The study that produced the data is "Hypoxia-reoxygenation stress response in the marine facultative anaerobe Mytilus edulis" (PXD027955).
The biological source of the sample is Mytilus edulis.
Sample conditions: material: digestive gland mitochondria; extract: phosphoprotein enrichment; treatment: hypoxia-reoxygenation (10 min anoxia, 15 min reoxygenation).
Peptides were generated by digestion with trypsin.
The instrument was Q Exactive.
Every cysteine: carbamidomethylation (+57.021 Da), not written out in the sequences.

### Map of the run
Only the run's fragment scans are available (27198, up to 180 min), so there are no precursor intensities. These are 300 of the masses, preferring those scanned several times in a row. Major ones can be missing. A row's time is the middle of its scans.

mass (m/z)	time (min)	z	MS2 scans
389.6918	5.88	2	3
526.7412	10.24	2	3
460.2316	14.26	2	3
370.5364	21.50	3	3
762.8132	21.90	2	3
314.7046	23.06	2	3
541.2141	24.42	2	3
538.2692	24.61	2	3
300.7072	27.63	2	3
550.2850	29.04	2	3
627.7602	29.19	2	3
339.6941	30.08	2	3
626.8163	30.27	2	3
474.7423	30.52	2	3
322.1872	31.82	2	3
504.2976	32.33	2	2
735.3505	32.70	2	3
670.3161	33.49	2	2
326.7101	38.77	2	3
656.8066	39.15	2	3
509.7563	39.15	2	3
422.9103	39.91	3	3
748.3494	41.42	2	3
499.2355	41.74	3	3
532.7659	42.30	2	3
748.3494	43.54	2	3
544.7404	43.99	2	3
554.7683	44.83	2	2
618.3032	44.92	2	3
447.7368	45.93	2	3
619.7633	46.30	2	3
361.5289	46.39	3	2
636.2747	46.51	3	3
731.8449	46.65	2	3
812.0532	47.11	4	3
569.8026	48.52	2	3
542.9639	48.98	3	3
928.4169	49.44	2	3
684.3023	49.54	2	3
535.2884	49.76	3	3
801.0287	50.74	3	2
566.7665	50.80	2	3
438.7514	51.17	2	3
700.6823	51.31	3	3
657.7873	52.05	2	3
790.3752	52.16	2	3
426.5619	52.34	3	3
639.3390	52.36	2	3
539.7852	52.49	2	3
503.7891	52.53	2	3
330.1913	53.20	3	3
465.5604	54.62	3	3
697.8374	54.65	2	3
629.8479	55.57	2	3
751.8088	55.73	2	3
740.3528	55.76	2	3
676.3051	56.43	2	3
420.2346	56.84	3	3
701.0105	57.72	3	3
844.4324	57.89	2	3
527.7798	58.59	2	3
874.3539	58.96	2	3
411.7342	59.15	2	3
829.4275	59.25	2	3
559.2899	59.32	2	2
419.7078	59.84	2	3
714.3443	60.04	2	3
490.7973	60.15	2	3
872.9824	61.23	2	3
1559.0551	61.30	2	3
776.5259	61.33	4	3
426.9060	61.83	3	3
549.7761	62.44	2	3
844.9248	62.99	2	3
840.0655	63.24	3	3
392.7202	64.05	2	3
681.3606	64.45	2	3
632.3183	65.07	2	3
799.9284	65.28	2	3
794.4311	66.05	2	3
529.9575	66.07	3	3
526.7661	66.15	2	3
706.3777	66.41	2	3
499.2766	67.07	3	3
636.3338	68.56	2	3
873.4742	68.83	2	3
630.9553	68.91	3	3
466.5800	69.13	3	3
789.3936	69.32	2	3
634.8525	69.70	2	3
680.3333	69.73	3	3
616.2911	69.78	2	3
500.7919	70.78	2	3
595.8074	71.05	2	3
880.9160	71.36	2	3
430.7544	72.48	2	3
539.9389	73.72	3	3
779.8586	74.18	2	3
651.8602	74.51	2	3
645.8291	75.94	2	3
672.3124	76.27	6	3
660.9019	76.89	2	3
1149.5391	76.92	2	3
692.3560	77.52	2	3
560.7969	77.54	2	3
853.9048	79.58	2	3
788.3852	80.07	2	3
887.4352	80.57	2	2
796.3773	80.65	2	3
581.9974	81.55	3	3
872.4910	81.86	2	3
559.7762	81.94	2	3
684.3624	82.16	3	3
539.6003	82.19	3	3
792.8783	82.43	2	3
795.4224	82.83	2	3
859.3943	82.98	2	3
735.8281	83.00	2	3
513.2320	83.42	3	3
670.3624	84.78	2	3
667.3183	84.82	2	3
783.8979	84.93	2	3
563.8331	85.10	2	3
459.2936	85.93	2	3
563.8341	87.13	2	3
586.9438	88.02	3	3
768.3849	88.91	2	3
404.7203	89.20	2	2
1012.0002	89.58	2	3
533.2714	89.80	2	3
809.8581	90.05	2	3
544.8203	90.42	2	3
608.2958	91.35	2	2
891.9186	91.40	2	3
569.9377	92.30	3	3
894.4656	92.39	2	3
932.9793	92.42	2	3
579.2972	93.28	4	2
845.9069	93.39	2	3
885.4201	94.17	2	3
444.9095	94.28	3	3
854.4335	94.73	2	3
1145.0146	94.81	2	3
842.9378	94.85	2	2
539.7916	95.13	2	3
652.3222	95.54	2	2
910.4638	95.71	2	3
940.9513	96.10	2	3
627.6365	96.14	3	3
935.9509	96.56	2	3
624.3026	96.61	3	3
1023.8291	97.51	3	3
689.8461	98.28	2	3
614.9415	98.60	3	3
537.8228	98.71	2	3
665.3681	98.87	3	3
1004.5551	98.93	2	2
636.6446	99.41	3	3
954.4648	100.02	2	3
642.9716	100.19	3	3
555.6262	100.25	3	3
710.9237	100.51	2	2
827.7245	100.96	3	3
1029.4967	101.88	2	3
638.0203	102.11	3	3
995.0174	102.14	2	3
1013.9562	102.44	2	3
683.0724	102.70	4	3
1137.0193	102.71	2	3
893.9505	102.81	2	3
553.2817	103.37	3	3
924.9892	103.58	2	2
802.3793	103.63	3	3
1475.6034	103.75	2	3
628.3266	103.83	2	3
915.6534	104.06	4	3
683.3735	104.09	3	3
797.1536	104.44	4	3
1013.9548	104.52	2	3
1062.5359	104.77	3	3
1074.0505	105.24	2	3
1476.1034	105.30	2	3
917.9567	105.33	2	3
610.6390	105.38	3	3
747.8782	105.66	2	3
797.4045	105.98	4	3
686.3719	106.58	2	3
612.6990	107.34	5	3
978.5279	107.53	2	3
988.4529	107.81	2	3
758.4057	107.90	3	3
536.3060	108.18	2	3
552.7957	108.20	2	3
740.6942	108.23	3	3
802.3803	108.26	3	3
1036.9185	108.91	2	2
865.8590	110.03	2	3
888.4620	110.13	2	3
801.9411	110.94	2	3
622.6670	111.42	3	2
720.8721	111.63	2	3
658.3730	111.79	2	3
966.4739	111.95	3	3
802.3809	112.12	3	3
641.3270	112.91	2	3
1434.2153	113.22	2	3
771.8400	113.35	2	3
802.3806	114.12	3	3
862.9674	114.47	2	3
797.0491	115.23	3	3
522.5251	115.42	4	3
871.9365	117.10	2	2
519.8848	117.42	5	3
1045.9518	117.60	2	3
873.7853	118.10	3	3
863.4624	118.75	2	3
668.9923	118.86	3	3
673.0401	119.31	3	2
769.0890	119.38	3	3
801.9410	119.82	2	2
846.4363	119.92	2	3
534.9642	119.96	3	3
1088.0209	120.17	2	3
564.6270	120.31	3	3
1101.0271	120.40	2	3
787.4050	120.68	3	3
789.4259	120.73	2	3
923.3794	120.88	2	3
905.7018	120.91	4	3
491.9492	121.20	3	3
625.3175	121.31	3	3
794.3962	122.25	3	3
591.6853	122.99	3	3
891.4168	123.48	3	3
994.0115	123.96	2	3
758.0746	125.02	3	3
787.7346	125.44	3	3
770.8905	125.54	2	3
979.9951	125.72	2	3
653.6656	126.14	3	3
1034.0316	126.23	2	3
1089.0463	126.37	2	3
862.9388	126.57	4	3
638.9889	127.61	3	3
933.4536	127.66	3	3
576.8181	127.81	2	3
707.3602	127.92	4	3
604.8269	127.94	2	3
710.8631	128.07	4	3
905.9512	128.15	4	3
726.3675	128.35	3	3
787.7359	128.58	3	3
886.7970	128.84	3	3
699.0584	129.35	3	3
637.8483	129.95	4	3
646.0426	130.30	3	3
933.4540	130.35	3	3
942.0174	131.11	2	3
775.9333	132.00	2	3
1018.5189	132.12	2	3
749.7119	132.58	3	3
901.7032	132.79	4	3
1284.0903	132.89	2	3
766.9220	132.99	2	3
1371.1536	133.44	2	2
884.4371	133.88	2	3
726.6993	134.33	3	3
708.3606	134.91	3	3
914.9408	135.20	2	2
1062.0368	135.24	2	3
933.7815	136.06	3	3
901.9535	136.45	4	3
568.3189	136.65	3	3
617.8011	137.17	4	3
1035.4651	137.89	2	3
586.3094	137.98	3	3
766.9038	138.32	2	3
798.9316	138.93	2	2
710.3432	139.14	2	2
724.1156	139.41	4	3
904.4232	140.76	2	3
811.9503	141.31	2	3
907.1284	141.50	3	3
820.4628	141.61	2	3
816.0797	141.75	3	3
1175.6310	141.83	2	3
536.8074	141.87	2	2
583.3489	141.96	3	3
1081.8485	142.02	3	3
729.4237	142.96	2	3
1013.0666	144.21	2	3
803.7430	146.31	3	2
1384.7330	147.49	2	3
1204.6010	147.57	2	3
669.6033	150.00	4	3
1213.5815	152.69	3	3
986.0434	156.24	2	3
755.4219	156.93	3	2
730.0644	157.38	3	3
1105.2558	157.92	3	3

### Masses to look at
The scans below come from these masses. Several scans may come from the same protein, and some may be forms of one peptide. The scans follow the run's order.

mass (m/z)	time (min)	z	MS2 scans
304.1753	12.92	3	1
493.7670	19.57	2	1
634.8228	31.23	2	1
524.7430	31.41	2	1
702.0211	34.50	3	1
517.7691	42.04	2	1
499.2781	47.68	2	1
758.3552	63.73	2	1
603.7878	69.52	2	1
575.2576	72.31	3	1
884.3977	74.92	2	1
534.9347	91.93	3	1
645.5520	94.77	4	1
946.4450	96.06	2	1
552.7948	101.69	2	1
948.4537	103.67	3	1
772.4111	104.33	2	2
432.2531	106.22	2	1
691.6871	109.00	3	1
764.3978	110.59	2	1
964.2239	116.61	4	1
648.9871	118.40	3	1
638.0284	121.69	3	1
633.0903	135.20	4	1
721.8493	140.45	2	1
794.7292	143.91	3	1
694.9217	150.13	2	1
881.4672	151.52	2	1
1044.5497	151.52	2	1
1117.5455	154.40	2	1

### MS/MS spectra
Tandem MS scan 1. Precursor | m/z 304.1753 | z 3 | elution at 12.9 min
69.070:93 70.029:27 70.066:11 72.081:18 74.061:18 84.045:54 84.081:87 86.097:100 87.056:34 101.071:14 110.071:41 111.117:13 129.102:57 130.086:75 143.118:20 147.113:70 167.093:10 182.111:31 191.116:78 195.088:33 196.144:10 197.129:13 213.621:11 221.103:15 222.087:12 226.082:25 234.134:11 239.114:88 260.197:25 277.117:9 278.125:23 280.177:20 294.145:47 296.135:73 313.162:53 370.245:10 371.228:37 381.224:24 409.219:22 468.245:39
Suggested sequence: THGINQLK
Certainty: 0.99
Competing matches: none found
Protein: Ribosomal protein L15 (MEDL_68609, A0A8S3VI04)
Ion assignments: {"y1²⁺": 74.06, "imm Q-NH3": 84.05, "imm K-NH3": 84.08, "imm L/I": 86.10, "imm N": 87.06, "imm Q": 101.07, "imm H": 110.07, "y1-H2O": 129.10, "y1-NH3": 130.09, "y1": 147.11, "int(HG-CO)": 167.09, "int(HG)": 195.09, "b2-H2O": 221.10, "b2": 239.11, "y2": 260.20, "b3-H2O": 278.13, "b3": 296.14, "y3-H2O": 370.25, "y3-NH3": 371.23, "a4": 381.22, "b4": 409.22}

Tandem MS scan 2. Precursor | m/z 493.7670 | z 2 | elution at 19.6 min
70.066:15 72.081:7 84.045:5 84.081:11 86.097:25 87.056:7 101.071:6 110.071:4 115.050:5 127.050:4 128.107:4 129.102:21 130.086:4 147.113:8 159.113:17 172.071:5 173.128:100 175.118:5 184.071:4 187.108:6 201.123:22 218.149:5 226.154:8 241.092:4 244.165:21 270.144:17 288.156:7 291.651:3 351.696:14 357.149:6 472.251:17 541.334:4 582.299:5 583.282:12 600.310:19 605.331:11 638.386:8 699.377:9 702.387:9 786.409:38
Suggested sequence: SISVQGGNPK
Certainty: 0.99
Competing matches: none found
Protein: SPNS (MEDL_53149, A0A8S3UBD7)
Ion assignments: {"imm P": 70.07, "imm V": 72.08, "imm Q-NH3": 84.05, "imm K-NH3": 84.08, "imm L/I": 86.10, "imm N": 87.06, "imm Q": 101.07, "int(GG)": 115.05, "y1-H2O": 129.10, "y1-NH3": 130.09, "y1": 147.11, "int(SV-CO)": 159.11, "int(GN)": 172.07, "a2": 173.13, "int(SV)": 187.11, "b2": 201.12, "y2-H2O": 226.15, "y2": 244.17, "b3-H2O": 270.14, "b3": 288.16, "int(QGGN)": 357.15, "y5": 472.25, "y6-NH3": 583.28, "y6": 600.31, "y7": 699.38, "y8": 786.41}

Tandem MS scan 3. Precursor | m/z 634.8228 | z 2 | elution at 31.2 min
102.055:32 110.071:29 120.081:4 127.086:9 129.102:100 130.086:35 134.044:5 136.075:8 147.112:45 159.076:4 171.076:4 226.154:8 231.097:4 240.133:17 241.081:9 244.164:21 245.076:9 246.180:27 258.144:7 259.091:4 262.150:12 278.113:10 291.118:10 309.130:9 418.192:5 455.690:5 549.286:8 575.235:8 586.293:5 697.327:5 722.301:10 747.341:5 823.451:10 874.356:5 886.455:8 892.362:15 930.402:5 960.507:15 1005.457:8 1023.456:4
Suggested sequence: GNHHEFTSLVK
Certainty: 0.99
Competing matches: none found
Protein: VPS26 (MEDL_38990, A0A8S3SWG4)
Ion assignments: {"imm E": 102.06, "imm H": 110.07, "imm F": 120.08, "y1-H2O": 129.10, "y1-NH3": 130.09, "y1": 147.11, "y2": 246.18, "b3-H2O": 291.12, "b3": 309.13, "b8²⁺": 455.69, "y9²⁺": 549.29, "b5": 575.24, "b6": 722.30, "y7": 823.45, "b8-H2O": 892.36, "y8": 960.51, "b9-H2O": 1005.46, "b9": 1023.46}

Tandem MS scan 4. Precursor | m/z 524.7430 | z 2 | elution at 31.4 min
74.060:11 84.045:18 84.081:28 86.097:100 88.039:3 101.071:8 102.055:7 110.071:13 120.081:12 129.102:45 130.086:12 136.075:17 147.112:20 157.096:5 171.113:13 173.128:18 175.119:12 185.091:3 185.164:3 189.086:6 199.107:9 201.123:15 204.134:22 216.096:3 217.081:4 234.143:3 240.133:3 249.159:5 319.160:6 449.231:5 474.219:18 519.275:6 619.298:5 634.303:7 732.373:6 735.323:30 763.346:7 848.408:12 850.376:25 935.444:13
Suggested sequence: TPSEDSLDGK
Certainty: 0.99
Competing matches: none found
Protein: PIEZO1_2 (MEDL_21209, A0A8S3RFI7)
Ion assignments: {"a1": 74.06, "imm E-H2O": 84.05, "imm K-NH3": 84.08, "imm L/I": 86.10, "imm D": 88.04, "imm E": 102.06, "y1-H2O": 129.10, "y1-NH3": 130.09, "y1": 147.11, "int(PS-CO)": 157.10, "a2": 171.11, "int(SL-CO)": 173.13, "int(PS)": 185.09, "int(SE-CO)": 189.09, "b2": 199.11, "int(SL)": 201.12, "y2": 204.13, "int(SE)": 217.08, "y3": 319.16, "y9²⁺": 474.22, "y5": 519.28, "y6": 634.30, "y7": 763.35, "y8": 850.38}

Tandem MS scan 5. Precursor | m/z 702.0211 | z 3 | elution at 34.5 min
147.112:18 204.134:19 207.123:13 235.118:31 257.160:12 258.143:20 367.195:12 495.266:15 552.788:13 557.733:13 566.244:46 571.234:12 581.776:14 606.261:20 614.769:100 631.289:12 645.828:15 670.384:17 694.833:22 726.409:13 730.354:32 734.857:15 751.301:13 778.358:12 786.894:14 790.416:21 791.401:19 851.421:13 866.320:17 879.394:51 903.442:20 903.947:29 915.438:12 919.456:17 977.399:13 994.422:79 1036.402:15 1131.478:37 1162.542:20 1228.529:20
Suggested sequence: GLQSHISDREHQAIQEQK
Certainty: 0.90
Competing matches: none found
Protein: VPS26 (MEDL_38990, A0A8S3SWG4)
Ion assignments: {"y1": 147.11, "y2-H2O": 257.16, "y2-NH3": 258.14, "b12²⁺": 694.83, "b13²⁺": 730.35, "y12²⁺": 734.86, "b14²⁺": 786.89, "y13²⁺": 791.40, "y14-NH3²⁺": 851.42, "y15²⁺": 903.44, "y15²⁺ isotope": 903.95, "b16²⁺": 915.44}

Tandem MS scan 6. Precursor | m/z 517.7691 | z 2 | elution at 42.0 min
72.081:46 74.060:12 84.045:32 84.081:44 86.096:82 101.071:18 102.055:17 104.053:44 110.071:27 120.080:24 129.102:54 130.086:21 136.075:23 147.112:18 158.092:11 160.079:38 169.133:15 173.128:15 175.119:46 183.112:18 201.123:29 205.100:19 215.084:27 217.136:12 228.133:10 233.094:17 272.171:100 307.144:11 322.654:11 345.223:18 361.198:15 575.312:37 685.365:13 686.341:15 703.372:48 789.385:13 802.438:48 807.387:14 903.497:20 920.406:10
Suggested sequence: MTVQTEGIR
Certainty: 0.99
Competing matches: none found
Protein: PIEZO1_2 (MEDL_21209, A0A8S3RFI7)
Ion assignments: {"imm V": 72.08, "imm T": 74.06, "imm E-H2O": 84.05, "imm L/I": 86.10, "imm Q": 101.07, "imm E": 102.06, "imm M": 104.05, "y1-NH3": 158.09, "int(TV-CO)": 173.13, "y1": 175.12, "int(TV-H2O)": 183.11, "int(TV)": 201.12, "a2": 205.10, "b2-H2O": 215.08, "int(VQ)": 228.13, "b2": 233.09, "y3": 345.22, "y5": 575.31, "y6-H2O": 685.37, "y6-NH3": 686.34, "y6": 703.37, "y7": 802.44}

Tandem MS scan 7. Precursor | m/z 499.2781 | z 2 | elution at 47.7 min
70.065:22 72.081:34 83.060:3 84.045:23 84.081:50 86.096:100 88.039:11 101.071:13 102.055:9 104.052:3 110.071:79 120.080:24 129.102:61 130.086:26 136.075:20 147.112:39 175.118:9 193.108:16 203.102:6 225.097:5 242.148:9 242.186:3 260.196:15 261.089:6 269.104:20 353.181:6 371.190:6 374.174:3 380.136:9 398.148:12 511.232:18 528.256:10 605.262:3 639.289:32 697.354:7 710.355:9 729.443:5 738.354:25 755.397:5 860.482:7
Suggested sequence: HMELQVIK
Certainty: 0.99
Competing matches: none found
Protein: VPS26 (MEDL_38990, A0A8S3SWG4)
Ion assignments: {"imm V": 72.08, "imm E-H2O": 84.05, "imm K-NH3": 84.08, "imm L/I": 86.10, "imm Q": 101.07, "imm E": 102.06, "imm M": 104.05, "imm H": 110.07, "y1-H2O": 129.10, "y1-NH3": 130.09, "y1": 147.11, "int(LQ)": 242.15, "y2-H2O": 242.19, "y2": 260.20, "int(ME)": 261.09, "b2": 269.10, "int(ELQ-H2O)": 353.18, "int(ELQ)": 371.19, "int(MEL)": 374.17, "b3-H2O": 380.14, "b3": 398.15, "b4": 511.23, "b5": 639.29, "y6": 729.44, "b6": 738.35, "y7": 860.48}

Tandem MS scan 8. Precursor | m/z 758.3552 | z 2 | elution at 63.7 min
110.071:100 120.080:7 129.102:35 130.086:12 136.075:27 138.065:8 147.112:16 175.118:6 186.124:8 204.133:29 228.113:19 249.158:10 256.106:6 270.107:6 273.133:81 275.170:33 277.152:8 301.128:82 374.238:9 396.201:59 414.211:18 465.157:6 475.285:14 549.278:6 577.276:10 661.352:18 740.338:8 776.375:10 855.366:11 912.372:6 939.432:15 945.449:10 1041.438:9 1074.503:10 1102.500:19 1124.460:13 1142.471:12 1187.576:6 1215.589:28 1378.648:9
Suggested sequence: HYLYYDGETVAGK
Certainty: 0.99
Competing matches: none found
Protein: VPS26 (MEDL_38990, A0A8S3SWG4)
Ion assignments: {"imm H": 110.07, "y1-H2O": 129.10, "y1-NH3": 130.09, "imm Y": 136.08, "y1": 147.11, "y2-H2O": 186.12, "y2": 204.13, "int(YL-CO)": 249.16, "a2": 273.13, "y3": 275.17, "int(YL)": 277.15, "b2": 301.13, "y4": 374.24, "b3-H2O": 396.20, "b3": 414.21, "int(YDGE)": 465.16, "y5": 475.29, "a4": 549.28, "b4": 577.28, "y7": 661.35, "b5": 740.34, "y8": 776.38, "b6": 855.37, "y9": 939.43, "y10": 1102.50, "b9-H2O": 1124.46, "b9": 1142.47, "y11": 1215.59, "y12": 1378.65}

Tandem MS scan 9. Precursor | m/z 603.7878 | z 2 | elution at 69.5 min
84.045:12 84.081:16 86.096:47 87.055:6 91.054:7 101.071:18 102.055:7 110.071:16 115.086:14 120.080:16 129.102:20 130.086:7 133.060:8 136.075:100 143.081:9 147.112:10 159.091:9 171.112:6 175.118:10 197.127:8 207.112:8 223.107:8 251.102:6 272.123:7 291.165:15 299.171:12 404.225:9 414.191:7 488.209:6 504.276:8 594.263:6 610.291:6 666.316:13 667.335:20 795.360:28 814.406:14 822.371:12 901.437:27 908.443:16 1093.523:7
Suggested sequence: AAYSFYNVSGK
Certainty: 0.90
Competing matches: none found
Protein: Glycylpeptide N-tetradecanoyltransferase (MEDL_43, A0A8S3PP09)
Ion assignments: {"imm K-NH3": 84.08, "imm N": 87.06, "a2": 115.09, "imm F": 120.08, "y1-H2O": 129.10, "y1-NH3": 130.09, "imm Y": 136.08, "b2": 143.08, "y1": 147.11, "int(YS-CO)": 223.11, "int(YS)": 251.10, "y3": 291.17, "y5": 504.28, "y6": 667.34, "y7": 814.41, "y8": 901.44}
Another precursor seems to contribute: LGQIEFDQTR, 2+, precursor 603.81. Ions: b2 171.11, y1 175.12, b3 299.17, y3 404.23, y5 666.32, y6 795.36, y7 908.44, y9 1093.52

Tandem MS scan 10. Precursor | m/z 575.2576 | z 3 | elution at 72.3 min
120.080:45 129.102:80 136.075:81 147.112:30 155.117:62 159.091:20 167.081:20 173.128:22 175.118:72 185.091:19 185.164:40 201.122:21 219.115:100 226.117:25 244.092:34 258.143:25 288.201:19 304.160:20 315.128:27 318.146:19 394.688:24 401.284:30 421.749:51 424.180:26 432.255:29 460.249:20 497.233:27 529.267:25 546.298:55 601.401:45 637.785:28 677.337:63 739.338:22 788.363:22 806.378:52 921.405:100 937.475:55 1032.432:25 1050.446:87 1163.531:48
Suggested sequence: M(+15.99)VADQLEDEMNKER
Certainty: 0.99
Competing matches: none found
Protein: PIEZO1_2 (MEDL_21209, A0A8S3RFI7)
Ion assignments: {"y1": 175.12, "a2": 219.12, "int(DQ)": 244.09, "int(KE)": 258.14, "y2": 304.16, "int(ADQ)": 315.13, "b3": 318.15, "y6-H2O²⁺": 394.69, "y3": 432.26, "b5-CH4SO": 497.23, "y4-NH3": 529.27, "y4": 546.30, "y10-NH3²⁺": 637.79, "y5": 677.34, "y6-H2O": 788.36, "y6": 806.38, "y7": 921.41, "y8-H2O": 1032.43, "y8": 1050.45, "y9": 1163.53}

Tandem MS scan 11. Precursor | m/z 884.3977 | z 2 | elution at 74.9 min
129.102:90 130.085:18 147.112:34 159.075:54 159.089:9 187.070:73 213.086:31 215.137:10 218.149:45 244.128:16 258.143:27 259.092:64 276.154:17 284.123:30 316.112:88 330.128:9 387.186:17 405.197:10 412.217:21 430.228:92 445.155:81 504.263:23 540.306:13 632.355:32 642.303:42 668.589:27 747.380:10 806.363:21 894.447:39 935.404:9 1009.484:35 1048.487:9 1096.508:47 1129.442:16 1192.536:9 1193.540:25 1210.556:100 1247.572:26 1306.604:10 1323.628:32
Suggested sequence: DAEEINSDFDKVEEK
Certainty: 0.99
Competing matches: none found
Protein: PIEZO1_2 (MEDL_21209, A0A8S3RFI7)
Ion assignments: {"y1-H2O": 129.10, "y1-NH3": 130.09, "y1": 147.11, "a2": 159.08, "b2": 187.07, "int(DK)": 244.13, "y2-H2O": 258.14, "int(EE)": 259.09, "y2": 276.15, "b3": 316.11, "int(AEE)": 330.13, "y3-H2O": 387.19, "y3": 405.20, "b4": 445.16, "y4": 504.26, "y5": 632.36, "y6": 747.38, "y7": 894.45, "y8": 1009.48, "y9": 1096.51, "y10-H2O": 1192.54, "y10": 1210.56, "y11-NH3": 1306.60, "y11": 1323.63}

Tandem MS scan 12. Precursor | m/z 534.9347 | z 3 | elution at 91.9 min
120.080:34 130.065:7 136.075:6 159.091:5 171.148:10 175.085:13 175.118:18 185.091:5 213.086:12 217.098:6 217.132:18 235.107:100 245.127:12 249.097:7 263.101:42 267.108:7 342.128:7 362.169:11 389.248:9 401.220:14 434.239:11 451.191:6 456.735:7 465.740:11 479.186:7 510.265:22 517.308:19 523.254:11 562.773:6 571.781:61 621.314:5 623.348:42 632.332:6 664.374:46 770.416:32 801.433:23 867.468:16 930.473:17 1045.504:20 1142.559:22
Suggested sequence: DFVVPDEHFQTIR
Certainty: 0.99
Competing matches: none found
Protein: PIEZO1_2 (MEDL_21209, A0A8S3RFI7)
Ion assignments: {"imm F": 120.08, "y1": 175.12, "int(PD-CO)": 185.09, "int(PD)": 213.09, "a2": 235.11, "int(EH-H2O)": 249.10, "b2": 263.10, "int(EH)": 267.11, "int(PDE)": 342.13, "b3": 362.17, "y3": 389.25, "y6²⁺": 401.22, "y7-H2O²⁺": 456.74, "y7²⁺": 465.74, "int(PDEH)": 479.19, "y4": 517.31, "y8²⁺": 523.25, "y9-H2O²⁺": 562.77, "y9²⁺": 571.78, "y10²⁺": 621.31, "y5": 664.37, "y6": 801.43, "y7": 930.47, "y8": 1045.50, "y9": 1142.56}

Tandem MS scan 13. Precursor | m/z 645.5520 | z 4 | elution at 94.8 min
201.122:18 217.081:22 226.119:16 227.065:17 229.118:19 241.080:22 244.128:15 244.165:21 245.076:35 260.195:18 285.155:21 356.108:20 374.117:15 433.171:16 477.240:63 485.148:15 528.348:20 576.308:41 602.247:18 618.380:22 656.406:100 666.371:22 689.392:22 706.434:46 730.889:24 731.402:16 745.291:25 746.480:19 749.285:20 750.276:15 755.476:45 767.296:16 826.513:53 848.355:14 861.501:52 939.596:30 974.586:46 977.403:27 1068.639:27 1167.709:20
Suggested sequence: DKEQEDEDEEEDIIDKTGTVLK picked at isotope +1
Certainty: 0.90
Competing matches: none found
Protein: a variant or close relative of PIEZO1_2 (MEDL_21209, A0A8S3RFI7)
Ion assignments: {"b2-H2O": 226.12, "b2": 244.13, "y2": 260.20, "int(EDE-H2O)": 356.11, "int(EDE)": 374.12, "y6": 618.38, "y12²⁺": 666.37, "y13²⁺": 730.89, "b6": 745.29, "y7": 746.48, "y8": 861.50, "y9": 974.59}

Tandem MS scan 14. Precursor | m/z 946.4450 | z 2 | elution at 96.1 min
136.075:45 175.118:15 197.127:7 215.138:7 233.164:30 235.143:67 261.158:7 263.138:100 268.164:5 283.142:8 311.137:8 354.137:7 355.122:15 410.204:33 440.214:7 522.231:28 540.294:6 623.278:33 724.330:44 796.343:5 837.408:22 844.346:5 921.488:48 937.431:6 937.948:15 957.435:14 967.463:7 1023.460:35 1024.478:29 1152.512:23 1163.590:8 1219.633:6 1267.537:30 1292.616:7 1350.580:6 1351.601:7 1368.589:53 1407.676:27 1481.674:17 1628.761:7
Suggested sequence: QENIDENQPANVFFAR
Certainty: 0.90
Competing matches: none found
Protein: Phosphoacetylglucosamine mutase (MEDL_64208, A0A8S3VCR9)
Ion assignments: {"y1": 175.12, "b3-H2O": 354.14, "b3-NH3": 355.12, "y4": 540.29, "y8": 921.49, "precursor-H2O²⁺": 937.43, "precursor-NH3²⁺": 937.95, "y10": 1163.59, "y11": 1292.62, "y12": 1407.68, "b13-H2O": 1481.67, "b14-H2O": 1628.76}
Another precursor seems to contribute: VYFITDEGELTTGCSAK, 2+, precursor 945.94. Ions: b2 263.14, b3 410.20, y5 522.23, y6 623.28, y7 724.33, y8 837.41, y11 1152.51, y12 1267.54, y13 1368.59

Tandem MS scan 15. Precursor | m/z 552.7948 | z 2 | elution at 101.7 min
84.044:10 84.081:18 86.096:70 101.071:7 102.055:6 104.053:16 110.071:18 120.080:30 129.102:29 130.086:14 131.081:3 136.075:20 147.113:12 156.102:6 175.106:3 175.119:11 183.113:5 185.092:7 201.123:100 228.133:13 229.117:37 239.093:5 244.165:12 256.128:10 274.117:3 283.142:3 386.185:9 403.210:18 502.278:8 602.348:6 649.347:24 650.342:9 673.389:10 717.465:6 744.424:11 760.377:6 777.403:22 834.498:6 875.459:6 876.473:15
Suggested sequence: DIVQFVPMR
Certainty: 0.99
Competing matches: none found
Protein: Nicotinic receptor-associated protein 1,Protein BONZAI 1,Protein BONZAI 2,Copine-5,Copine-8,Copine-1,Copine-2,Copine-A,Copine-4,Cop ine-9,Copine-7,Copine-6,Protein BONZAI 3,Copine-3 (MEDL_65607, A0A8S3V7M3)
Ion assignments: {"imm Q-NH3": 84.04, "imm L/I": 86.10, "imm Q": 101.07, "imm M": 104.05, "imm F": 120.08, "y1": 175.12, "a2": 201.12, "int(VQ)": 228.13, "b2": 229.12, "y3-NH3": 386.19, "y3": 403.21, "y4": 502.28, "y5": 649.35, "y6-NH3": 760.38, "y6": 777.40, "y7": 876.47}

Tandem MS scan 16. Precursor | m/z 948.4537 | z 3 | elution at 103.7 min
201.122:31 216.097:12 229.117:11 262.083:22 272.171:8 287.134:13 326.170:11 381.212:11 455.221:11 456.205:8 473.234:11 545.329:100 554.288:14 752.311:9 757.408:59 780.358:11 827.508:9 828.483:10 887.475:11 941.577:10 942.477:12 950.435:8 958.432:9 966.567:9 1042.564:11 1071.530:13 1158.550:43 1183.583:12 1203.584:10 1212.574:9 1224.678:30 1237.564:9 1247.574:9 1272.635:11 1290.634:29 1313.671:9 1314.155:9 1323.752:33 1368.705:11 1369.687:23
Suggested sequence: DIENDAVLM(+15.99)NAGASGPISENAPDPSTLK picked at isotope +1
Certainty: 0.85
Competing matches: none found
Protein: Glycylpeptide N-tetradecanoyltransferase (MEDL_43, A0A8S3PP09)
Ion assignments: {"a2": 201.12, "int(GAS)": 216.10, "b2": 229.12, "int(M(+15.99)N)": 262.08, "int(AGAS)": 287.13, "y5": 545.33, "y7": 757.41, "y9": 942.48, "y10": 1071.53, "y11": 1158.55, "y13": 1368.71}

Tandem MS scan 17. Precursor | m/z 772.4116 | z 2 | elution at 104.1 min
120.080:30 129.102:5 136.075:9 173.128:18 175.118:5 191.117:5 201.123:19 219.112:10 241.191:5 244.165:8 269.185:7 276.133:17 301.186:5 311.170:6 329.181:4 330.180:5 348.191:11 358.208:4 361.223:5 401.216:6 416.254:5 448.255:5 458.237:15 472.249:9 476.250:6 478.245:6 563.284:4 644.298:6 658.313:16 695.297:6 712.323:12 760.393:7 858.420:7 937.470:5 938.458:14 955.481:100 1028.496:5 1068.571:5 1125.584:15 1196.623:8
Suggested sequence: SLFAGLPSIGENNPK
Certainty: 0.99
Competing matches: none found
Protein: ERV29 (MEDL_10644, A0A8S3QGC0)
Ion assignments: {"imm F": 120.08, "y1-H2O": 129.10, "a2": 173.13, "int(FA-CO)": 191.12, "b2": 201.12, "int(FA)": 219.11, "y2": 244.17, "int(FAG)": 276.13, "b3-H2O": 330.18, "b3": 348.19, "y3": 358.21, "b4-H2O": 401.22, "a5": 448.26, "b5-H2O": 458.24, "y4": 472.25, "b5": 476.25, "y9²⁺": 478.25, "y6": 658.31, "y9-H2O": 937.47, "y9-NH3": 938.46, "y9": 955.48, "y10": 1068.57, "y11": 1125.58, "y12": 1196.62}

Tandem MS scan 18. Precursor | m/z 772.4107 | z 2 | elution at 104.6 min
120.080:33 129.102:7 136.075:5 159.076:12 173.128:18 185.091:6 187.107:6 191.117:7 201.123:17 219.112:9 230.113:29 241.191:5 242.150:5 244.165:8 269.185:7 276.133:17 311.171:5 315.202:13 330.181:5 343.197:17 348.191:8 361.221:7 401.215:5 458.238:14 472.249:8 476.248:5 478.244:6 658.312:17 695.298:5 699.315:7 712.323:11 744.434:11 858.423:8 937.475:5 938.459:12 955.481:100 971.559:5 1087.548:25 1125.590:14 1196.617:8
The same precursor as scan 17. Shared peaks include scan 17's b5, y2, y4, y6, y9, y9²⁺, y11 and y12.
Suggested sequence: SLFAGLPSIGENNPK
Certainty: 0.99
Competing matches: none found
Protein: ERV29 (MEDL_10644, A0A8S3QGC0)
Ion assignments: {"imm F": 120.08, "y1-H2O": 129.10, "a2": 173.13, "int(PS)": 185.09, "int(FA-CO)": 191.12, "b2": 201.12, "int(FA)": 219.11, "int(AGL)": 242.15, "y2": 244.17, "int(FAG)": 276.13, "b3-H2O": 330.18, "b3": 348.19, "b4-H2O": 401.22, "b5-H2O": 458.24, "y4": 472.25, "b5": 476.25, "y9²⁺": 478.24, "y6": 658.31, "y8": 858.42, "y9-H2O": 937.48, "y9-NH3": 938.46, "y9": 955.48, "y11": 1125.59, "y12": 1196.62}

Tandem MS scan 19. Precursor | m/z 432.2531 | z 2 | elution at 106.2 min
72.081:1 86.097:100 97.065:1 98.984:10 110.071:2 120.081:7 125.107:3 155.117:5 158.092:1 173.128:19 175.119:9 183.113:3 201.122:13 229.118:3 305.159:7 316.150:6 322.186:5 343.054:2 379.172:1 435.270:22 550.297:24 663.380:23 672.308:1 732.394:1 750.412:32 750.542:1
Suggested sequence: LSLDIFR
Certainty: 0.50
Competing matches: ISLDLFR (prob. 0.50)
Protein: TRIM56 (MEDL_14142, A0A8S3R2L5)
Ion assignments for the leading candidate: {"imm L/I": 86.10, "imm F": 120.08, "y1-NH3": 158.09, "a2": 173.13, "y1": 175.12, "b2-H2O": 183.11, "b2": 201.12, "int(LD)": 229.12, "y2-NH3": 305.16, "int(SLD)": 316.15, "y2": 322.19, "y3": 435.27, "y4": 550.30, "y5": 663.38, "y6": 750.41}

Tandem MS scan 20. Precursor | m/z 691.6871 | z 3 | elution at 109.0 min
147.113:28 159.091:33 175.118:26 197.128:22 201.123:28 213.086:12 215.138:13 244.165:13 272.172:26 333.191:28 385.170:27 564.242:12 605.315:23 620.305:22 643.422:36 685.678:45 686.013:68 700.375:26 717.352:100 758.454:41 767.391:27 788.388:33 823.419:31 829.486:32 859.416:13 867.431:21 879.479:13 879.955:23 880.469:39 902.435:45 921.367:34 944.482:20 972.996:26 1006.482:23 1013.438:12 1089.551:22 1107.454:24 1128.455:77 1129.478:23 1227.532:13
Suggested sequence: QGELMDRAEDVADQVLRK
Certainty: 0.99
Competing matches: none found
Protein: ERV29 (MEDL_10644, A0A8S3QGC0)
Ion assignments: {"y1": 147.11, "b10-H2O²⁺": 564.24, "y5": 643.42, "precursor-H2O³⁺": 685.68, "precursor-NH3³⁺": 686.01, "y12²⁺": 700.38, "y6": 758.45, "y14²⁺": 823.42, "y7": 829.49, "y15²⁺": 879.96, "y16²⁺": 944.48, "y17²⁺": 973.00, "b9-NH3": 1013.44, "b10-NH3": 1128.46, "b11-NH3": 1227.53}

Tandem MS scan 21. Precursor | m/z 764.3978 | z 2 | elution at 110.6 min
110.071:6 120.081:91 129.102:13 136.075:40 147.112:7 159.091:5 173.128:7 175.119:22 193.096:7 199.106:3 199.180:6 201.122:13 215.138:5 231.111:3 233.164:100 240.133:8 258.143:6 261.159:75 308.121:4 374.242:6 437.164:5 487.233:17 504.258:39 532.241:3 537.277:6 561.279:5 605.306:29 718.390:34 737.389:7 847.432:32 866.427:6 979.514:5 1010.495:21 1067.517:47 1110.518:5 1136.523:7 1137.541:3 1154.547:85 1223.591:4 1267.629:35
Suggested sequence: LFLSGYELTPTMR
Certainty: 0.99
Competing matches: none found
Protein: VPS26 (MEDL_38990, A0A8S3SWG4)
Ion assignments: {"imm F": 120.08, "imm Y": 136.08, "int(LS-CO)": 173.13, "y1": 175.12, "int(TP)": 199.11, "int(LS)": 201.12, "int(LT)": 215.14, "a2": 233.16, "int(LSG-H2O)": 240.13, "int(LSG)": 258.14, "b2": 261.16, "int(SGY)": 308.12, "b3": 374.24, "int(SGYE)": 437.16, "y4-NH3": 487.23, "y4": 504.26, "y5": 605.31, "y6": 718.39, "y7": 847.43, "y8": 1010.50, "y9": 1067.52, "y10": 1154.55, "y11": 1267.63}

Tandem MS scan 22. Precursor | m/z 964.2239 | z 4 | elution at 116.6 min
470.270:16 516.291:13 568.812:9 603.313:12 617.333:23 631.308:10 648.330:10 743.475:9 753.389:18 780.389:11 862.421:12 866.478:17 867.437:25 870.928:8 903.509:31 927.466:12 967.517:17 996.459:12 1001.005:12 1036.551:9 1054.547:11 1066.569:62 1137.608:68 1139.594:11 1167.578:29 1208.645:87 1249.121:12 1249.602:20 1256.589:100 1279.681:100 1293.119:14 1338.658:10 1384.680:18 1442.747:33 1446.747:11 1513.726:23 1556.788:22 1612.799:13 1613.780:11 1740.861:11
Suggested sequence: ELARPGELTSNTSYGFEFLQVEKPYESYTGANVR picked at isotope +1
Certainty: 0.98
Competing matches: none found
Protein: VPS26 (MEDL_38990, A0A8S3SWG4)
Ion assignments: {"b4": 470.27, "y5": 516.29, "y6": 617.33, "b7": 753.39, "y7": 780.39, "b16²⁺": 862.42, "b8": 866.48, "y8": 867.44, "y15²⁺": 870.93, "y16²⁺": 927.47, "b9": 967.52, "y9": 996.46, "y17²⁺": 1001.01, "b10-H2O": 1036.55, "b10": 1054.55, "y20²⁺": 1167.58, "y21²⁺": 1249.12, "y11": 1256.59, "b13-H2O": 1338.66, "y12": 1384.68, "y13": 1513.73, "y14": 1612.80, "y15": 1740.86}

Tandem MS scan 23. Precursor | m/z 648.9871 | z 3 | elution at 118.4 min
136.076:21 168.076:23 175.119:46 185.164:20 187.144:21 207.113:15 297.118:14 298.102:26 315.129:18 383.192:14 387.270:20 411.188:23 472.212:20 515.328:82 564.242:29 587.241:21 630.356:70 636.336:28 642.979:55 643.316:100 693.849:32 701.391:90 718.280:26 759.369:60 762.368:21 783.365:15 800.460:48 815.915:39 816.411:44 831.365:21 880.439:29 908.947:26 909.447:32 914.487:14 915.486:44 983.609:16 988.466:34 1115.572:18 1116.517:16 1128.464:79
Compared with scan 20, the neutral mass is about 128.10 Da lighter. Moved by the same mass, divided by the ion's charge: scan 20's y5 to 515.33 (y4 here), y6 to 630.36 (y5 here), y7 to 701.39 (y6 here), y12²⁺ to 636.34 (y11²⁺ here), y14²⁺ to 759.37 (y13²⁺ here).
Suggested sequence: QGELMDRAEDVADQVLR
Certainty: 0.99
Competing matches: none found
Protein: ERV29 (MEDL_10644, A0A8S3QGC0)
Ion assignments: {"b2-H2O": 168.08, "y1": 175.12, "b3-H2O": 297.12, "b3-NH3": 298.10, "b3": 315.13, "y3": 387.27, "b4-NH3": 411.19, "int(DRAE)": 472.21, "y4": 515.33, "b10-H2O²⁺": 564.24, "y5": 630.36, "y11²⁺": 636.34, "precursor-H2O³⁺": 642.98, "precursor-H2O³⁺ isotope": 643.32, "y12²⁺": 693.85, "y6": 701.39, "y13²⁺": 759.37, "y7": 800.46, "y14²⁺": 815.92, "y14²⁺ isotope": 816.41, "y15²⁺": 880.44, "y16²⁺": 908.95, "y16²⁺ isotope": 909.45, "y8": 915.49, "y10": 1115.57, "b10-NH3": 1128.46}

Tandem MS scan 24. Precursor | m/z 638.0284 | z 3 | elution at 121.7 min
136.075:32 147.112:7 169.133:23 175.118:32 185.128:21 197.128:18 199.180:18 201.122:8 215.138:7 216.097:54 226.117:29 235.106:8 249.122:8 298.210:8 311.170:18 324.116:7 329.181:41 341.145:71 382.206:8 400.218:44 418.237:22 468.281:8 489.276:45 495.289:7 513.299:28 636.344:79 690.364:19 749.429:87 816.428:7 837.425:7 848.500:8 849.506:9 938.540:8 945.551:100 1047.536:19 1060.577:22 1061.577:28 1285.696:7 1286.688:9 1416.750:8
Suggested sequence: unassigned
Some peaks fit a peptide that may have been co-isolated: SQLAIIPQDPVLFAGSVR, 3+, precursor 637.70. Ions: y1 175.12, b2 216.10, b3 329.18, b4 400.22, y4 418.24, y5 489.28, y6 636.34, y7 749.43, y8 848.50, y9 945.55, y10 1060.58, y12 1285.70

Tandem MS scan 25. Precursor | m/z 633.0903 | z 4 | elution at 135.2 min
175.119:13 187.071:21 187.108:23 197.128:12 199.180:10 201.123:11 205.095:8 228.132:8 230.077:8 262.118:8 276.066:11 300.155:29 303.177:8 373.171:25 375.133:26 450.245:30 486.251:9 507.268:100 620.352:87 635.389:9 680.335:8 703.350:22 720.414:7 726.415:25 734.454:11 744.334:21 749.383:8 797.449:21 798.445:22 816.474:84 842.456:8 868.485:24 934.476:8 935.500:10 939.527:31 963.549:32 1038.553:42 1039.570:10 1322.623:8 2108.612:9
Suggested sequence: SVGEIIKDYDSDKLFPVLGFGAR picked at isotope +3
Certainty: 0.99
Competing matches: none found
Protein: Nicotinic receptor-associated protein 1,Protein BONZAI 1,Protein BONZAI 2,Copine-5,Copine-8,Copine-1,Copine-2,Copine-A,Copine-4,Cop ine-9,Copine-7,Copine-6,Protein BONZAI 3,Copine-3 (MEDL_65607, A0A8S3V7M3)
Ion assignments: {"y1": 175.12, "int(GE)": 187.07, "b2": 187.11, "int(PV)": 197.13, "int(GF)": 205.10, "int(GFG)": 262.12, "int(GEI)": 300.16, "y3": 303.18, "b4": 373.17, "y4": 450.25, "b5": 486.25, "y5": 507.27, "y6": 620.35, "y8": 816.47, "b8": 842.46, "y9": 963.55, "b12": 1322.62}

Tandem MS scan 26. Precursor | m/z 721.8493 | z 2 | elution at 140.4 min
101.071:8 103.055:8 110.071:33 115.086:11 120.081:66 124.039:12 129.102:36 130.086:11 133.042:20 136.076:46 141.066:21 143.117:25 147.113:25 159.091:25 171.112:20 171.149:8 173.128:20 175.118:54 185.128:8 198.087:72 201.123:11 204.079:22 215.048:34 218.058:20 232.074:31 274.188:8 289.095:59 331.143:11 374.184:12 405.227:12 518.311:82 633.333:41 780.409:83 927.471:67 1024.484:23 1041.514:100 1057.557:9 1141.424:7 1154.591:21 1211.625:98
Suggested sequence: ACGLNFFDLMVR
Certainty: 0.99
Competing matches: none found
Protein: Synaptic vesicle membrane protein VAT-1,Synaptic vesicle membrane protein VAT-1 homolog-like,Synaptic vesicle membrane protein VAT-1 homolog (MEDL_11557, A0A8S3QJV3)
Ion assignments: {"imm F": 120.08, "imm C(cam)": 133.04, "int(GL-CO)": 143.12, "int(GL)": 171.11, "y1": 175.12, "a2": 204.08, "int(CG)": 218.06, "b2": 232.07, "y2": 274.19, "b3": 289.10, "int(CGL)": 331.14, "y3": 405.23, "y4": 518.31, "y5": 633.33, "y6": 780.41, "y7": 927.47, "y8-NH3": 1024.48, "y8": 1041.51, "y9": 1154.59, "y10": 1211.63}

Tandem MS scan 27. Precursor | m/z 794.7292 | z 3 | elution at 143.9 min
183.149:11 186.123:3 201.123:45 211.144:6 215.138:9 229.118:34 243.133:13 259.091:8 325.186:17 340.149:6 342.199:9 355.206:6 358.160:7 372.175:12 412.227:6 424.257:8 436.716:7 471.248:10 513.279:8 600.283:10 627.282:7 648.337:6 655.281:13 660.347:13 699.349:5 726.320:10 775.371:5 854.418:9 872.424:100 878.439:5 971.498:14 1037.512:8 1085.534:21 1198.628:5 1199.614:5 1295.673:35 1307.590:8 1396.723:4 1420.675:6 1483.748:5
Suggested sequence: DILEEVEASTPINVPDFTGHAK
Certainty: 0.99
Competing matches: none found
Protein: a variant or close relative of PIEZO1_2 (MEDL_21209, A0A8S3RFI7)
Ion assignments: {"int(PI-CO)": 183.15, "a2": 201.12, "int(PI)": 211.14, "int(LE-CO)": 215.14, "b2": 229.12, "int(LE)": 243.13, "int(EE)": 259.09, "int(PIN)": 325.19, "int(EEV-H2O)": 340.15, "b3": 342.20, "y3": 355.21, "int(EEV)": 358.16, "int(LEE)": 372.18, "y4": 412.23, "int(PINV)": 424.26, "y8²⁺": 436.72, "b4": 471.25, "y5": 513.28, "b5": 600.28, "y12²⁺": 648.34, "int(PDFTGH)": 655.28, "y6": 660.35, "b6": 699.35, "y7": 775.37, "y8-H2O": 854.42, "y8": 872.42, "y9": 971.50, "y10": 1085.53, "y11": 1198.63, "y12": 1295.67, "y13": 1396.72, "y14": 1483.75}

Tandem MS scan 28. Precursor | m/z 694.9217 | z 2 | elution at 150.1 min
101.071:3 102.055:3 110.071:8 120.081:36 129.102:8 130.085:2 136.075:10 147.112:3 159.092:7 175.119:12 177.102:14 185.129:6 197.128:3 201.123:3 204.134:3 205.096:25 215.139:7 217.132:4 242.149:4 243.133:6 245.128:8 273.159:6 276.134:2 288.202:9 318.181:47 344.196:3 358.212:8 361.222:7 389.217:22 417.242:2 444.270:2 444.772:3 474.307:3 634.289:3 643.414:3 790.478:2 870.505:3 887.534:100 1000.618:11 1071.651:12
Suggested sequence: GFLAIPFLLELR
Certainty: 0.99
Competing matches: none found
Protein: PIEZO1_2 (MEDL_21209, A0A8S3RFI7)
Ion assignments: {"imm E": 102.06, "imm F": 120.08, "y1": 175.12, "a2": 177.10, "int(LA)": 185.13, "b2": 205.10, "int(LE-CO)": 215.14, "int(PF-CO)": 217.13, "int(LE)": 243.13, "int(PF)": 245.13, "y2": 288.20, "b3": 318.18, "int(IPF)": 358.21, "a4": 361.22, "b4": 389.22, "y3": 417.24, "y7²⁺": 444.27, "y5": 643.41, "y6": 790.48, "y7-NH3": 870.51, "y7": 887.53, "y8": 1000.62, "y9": 1071.65}

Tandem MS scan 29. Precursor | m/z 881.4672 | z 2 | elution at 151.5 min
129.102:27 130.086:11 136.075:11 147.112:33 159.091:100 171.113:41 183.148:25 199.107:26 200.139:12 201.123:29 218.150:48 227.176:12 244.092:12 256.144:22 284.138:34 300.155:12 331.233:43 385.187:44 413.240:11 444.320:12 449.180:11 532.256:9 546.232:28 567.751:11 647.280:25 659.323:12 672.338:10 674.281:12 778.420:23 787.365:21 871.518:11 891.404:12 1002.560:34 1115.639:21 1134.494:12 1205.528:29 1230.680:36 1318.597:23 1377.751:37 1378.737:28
Suggested sequence: TPWFDLMQDALIIAK
Certainty: 0.98
Competing matches: none found
Protein: Glycylpeptide N-tetradecanoyltransferase (MEDL_43, A0A8S3PP09)
Ion assignments: {"y1-H2O": 129.10, "y1-NH3": 130.09, "y1": 147.11, "imm W": 159.09, "a2": 171.11, "b2": 199.11, "y2-H2O": 200.14, "y2-NH3": 201.12, "y2": 218.15, "int(LI)": 227.18, "int(QD)": 244.09, "int(PW-CO)": 256.14, "int(PW)": 284.14, "int(DAL)": 300.16, "y3": 331.23, "b3": 385.19, "int(DALI)": 413.24, "y4": 444.32, "int(WFD)": 449.18, "b4": 532.26, "int(PWFD)": 546.23, "b5": 647.28, "y8": 871.52, "b7": 891.40, "y9": 1002.56, "y10": 1115.64, "b9": 1134.49, "b10": 1205.53, "y11": 1230.68, "b11": 1318.60, "y12": 1377.75}

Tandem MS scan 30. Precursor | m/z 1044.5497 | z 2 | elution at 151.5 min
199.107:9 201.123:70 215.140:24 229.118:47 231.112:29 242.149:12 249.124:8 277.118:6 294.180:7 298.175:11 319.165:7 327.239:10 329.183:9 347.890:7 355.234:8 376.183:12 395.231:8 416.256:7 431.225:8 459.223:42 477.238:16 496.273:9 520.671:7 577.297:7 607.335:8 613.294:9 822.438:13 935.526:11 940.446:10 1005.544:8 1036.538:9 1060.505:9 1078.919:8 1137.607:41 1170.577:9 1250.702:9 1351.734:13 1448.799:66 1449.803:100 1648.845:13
Suggested sequence: DLFTYPTITTLSQFIEAK
Certainty: 0.99
Competing matches: none found
Protein: Carrier domain-containing protein (MEDL_44128, A0A8S3TLV5)
Ion assignments: {"int(PT)": 199.11, "a2": 201.12, "int(TI)": 215.14, "b2": 229.12, "int(FT-H2O)": 231.11, "int(FT)": 249.12, "y3-H2O": 329.18, "b3": 376.18, "b4-H2O": 459.22, "b4": 477.24, "y5": 607.34, "y7": 822.44, "y8": 935.53, "y10": 1137.61, "y11": 1250.70, "y12": 1351.73, "y13": 1448.80, "y13 isotope": 1449.80}

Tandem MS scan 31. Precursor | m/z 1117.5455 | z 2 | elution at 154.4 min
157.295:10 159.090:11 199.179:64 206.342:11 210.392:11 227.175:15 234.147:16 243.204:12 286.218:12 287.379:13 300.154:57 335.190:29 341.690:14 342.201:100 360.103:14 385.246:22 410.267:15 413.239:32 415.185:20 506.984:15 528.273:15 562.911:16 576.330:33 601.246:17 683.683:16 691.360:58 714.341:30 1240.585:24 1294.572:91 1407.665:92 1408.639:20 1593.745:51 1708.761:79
Suggested sequence: LIDALDWLDDEMLDQITSK
Certainty: 0.99
Competing matches: none found
Protein: Fatty acyl-CoA reductase (MEDL_39053, A0A8S3T3I4)
Ion assignments: {"imm W": 159.09, "a2": 199.18, "b2": 227.18, "y2": 234.15, "int(IDA)": 300.15, "y3": 335.19, "b3": 342.20, "int(DDE)": 360.10, "a4": 385.25, "b4": 413.24, "y5": 576.33, "y6": 691.36, "y11": 1294.57, "y12": 1407.67, "y13": 1593.75, "y14": 1708.76}

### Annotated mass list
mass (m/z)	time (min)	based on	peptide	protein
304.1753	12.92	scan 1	THGINQLK	Ribosomal protein L15 (A0A8S3VI04)
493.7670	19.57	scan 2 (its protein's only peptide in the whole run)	SISVQGGNPK	SPNS (A0A8S3UBD7) (rests on one peptide)
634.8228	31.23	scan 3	GNHHEFTSLVK	VPS26 (A0A8S3SWG4)
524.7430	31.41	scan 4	TPSEDSLDGK	PIEZO1_2 (A0A8S3RFI7)
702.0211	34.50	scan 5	GLQSHISDREHQAIQEQK	VPS26 (A0A8S3SWG4)
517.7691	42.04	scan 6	MTVQTEGIR	PIEZO1_2 (A0A8S3RFI7)
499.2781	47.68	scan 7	HMELQVIK	VPS26 (A0A8S3SWG4)
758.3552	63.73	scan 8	HYLYYDGETVAGK	VPS26 (A0A8S3SWG4)
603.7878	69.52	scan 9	AAYSFYNVSGK	Glycylpeptide N-tetradecanoyltransferase (A0A8S3PP09)
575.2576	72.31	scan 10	M(+15.99)VADQLEDEMNKER	PIEZO1_2 (A0A8S3RFI7)
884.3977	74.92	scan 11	DAEEINSDFDKVEEK	PIEZO1_2 (A0A8S3RFI7)
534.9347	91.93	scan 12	DFVVPDEHFQTIR	PIEZO1_2 (A0A8S3RFI7)
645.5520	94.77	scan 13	DKEQEDEDEEEDIIDKTGTVLK picked at isotope +1	a variant or close relative of PIEZO1_2 (A0A8S3RFI7)
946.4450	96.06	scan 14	QENIDENQPANVFFAR	Phosphoacetylglucosamine mutase (A0A8S3VCR9)
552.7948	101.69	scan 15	DIVQFVPMR	Nicotinic receptor-associated protein 1,Protein BONZAI 1,Protein BONZAI 2,Copine-5,Copine-8,Copine-1,Copine-2,Copine-A,Copine-4,Cop ine-9,Copine-7,Copine-6,Protein BONZAI 3,Copine-3 (A0A8S3V7M3)
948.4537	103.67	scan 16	DIENDAVLM(+15.99)NAGASGPISENAPDPSTLK picked at isotope +1	Glycylpeptide N-tetradecanoyltransferase (A0A8S3PP09)
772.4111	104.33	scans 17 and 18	SLFAGLPSIGENNPK	ERV29 (A0A8S3QGC0)
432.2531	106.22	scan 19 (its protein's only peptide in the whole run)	LSLDIFR (I or L uncertain)	TRIM56 (A0A8S3R2L5) (rests on one peptide)
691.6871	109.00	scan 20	QGELMDRAEDVADQVLRK	ERV29 (A0A8S3QGC0)
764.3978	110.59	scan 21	LFLSGYELTPTMR	VPS26 (A0A8S3SWG4)
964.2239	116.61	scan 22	ELARPGELTSNTSYGFEFLQVEKPYESYTGANVR picked at isotope +1	VPS26 (A0A8S3SWG4)
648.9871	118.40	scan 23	QGELMDRAEDVADQVLR	ERV29 (A0A8S3QGC0)
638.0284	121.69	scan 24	not assigned	-
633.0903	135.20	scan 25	SVGEIIKDYDSDKLFPVLGFGAR picked at isotope +3	Nicotinic receptor-associated protein 1,Protein BONZAI 1,Protein BONZAI 2,Copine-5,Copine-8,Copine-1,Copine-2,Copine-A,Copine-4,Cop ine-9,Copine-7,Copine-6,Protein BONZAI 3,Copine-3 (A0A8S3V7M3)
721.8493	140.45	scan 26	ACGLNFFDLMVR	Synaptic vesicle membrane protein VAT-1,Synaptic vesicle membrane protein VAT-1 homolog-like,Synaptic vesicle membrane protein VAT-1 homolog (A0A8S3QJV3)
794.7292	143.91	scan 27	DILEEVEASTPINVPDFTGHAK	a variant or close relative of PIEZO1_2 (A0A8S3RFI7)
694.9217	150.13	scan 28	GFLAIPFLLELR	PIEZO1_2 (A0A8S3RFI7)
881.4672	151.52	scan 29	TPWFDLMQDALIIAK	Glycylpeptide N-tetradecanoyltransferase (A0A8S3PP09)
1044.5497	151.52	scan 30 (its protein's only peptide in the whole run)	DLFTYPTITTLSQFIEAK	Carrier domain-containing protein (A0A8S3TLV5) (rests on one peptide)
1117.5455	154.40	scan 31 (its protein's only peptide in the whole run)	LIDALDWLDDEMLDQITSK	Fatty acyl-CoA reductase (A0A8S3T3I4) (rests on one peptide)

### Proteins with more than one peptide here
- Scans 3, 5, 7, 8, 21 and 22: 6 peptides of VPS26 (MEDL_38990, A0A8S3SWG4). These scans cover residues 44-56, 88-132, 211-218, 255-267 and 320-337 of its 373 residues.
- Scans 4, 6, 10, 11, 12, 13, 27 and 28: 8 peptides of PIEZO1_2 (MEDL_21209, A0A8S3RFI7) or of its close relatives.
- Scans 9, 16 and 29: 3 peptides of Glycylpeptide N-tetradecanoyltransferase (MEDL_43, A0A8S3PP09). These scans cover residues 115-142 and 476-501 of its 554 residues.
- Scans 15 and 25: 2 peptides of Nicotinic receptor-associated protein 1,Protein BONZAI 1,Protein BONZAI 2,Copine-5,Copine-8,Copine-1,Copine-2,Copine-A,Copine-4,Cop ine-9,Copine-7,Copine-6,Protein BONZAI 3,Copine-3 (MEDL_65607, A0A8S3V7M3). These scans cover residues 340-362 and 493-501 of its 562 residues.
- Scans 17, 18, 20 and 23: 3 peptides of ERV29 (MEDL_10644, A0A8S3QGC0). These scans cover residues 4-21 and 141-155 of its 270 residues.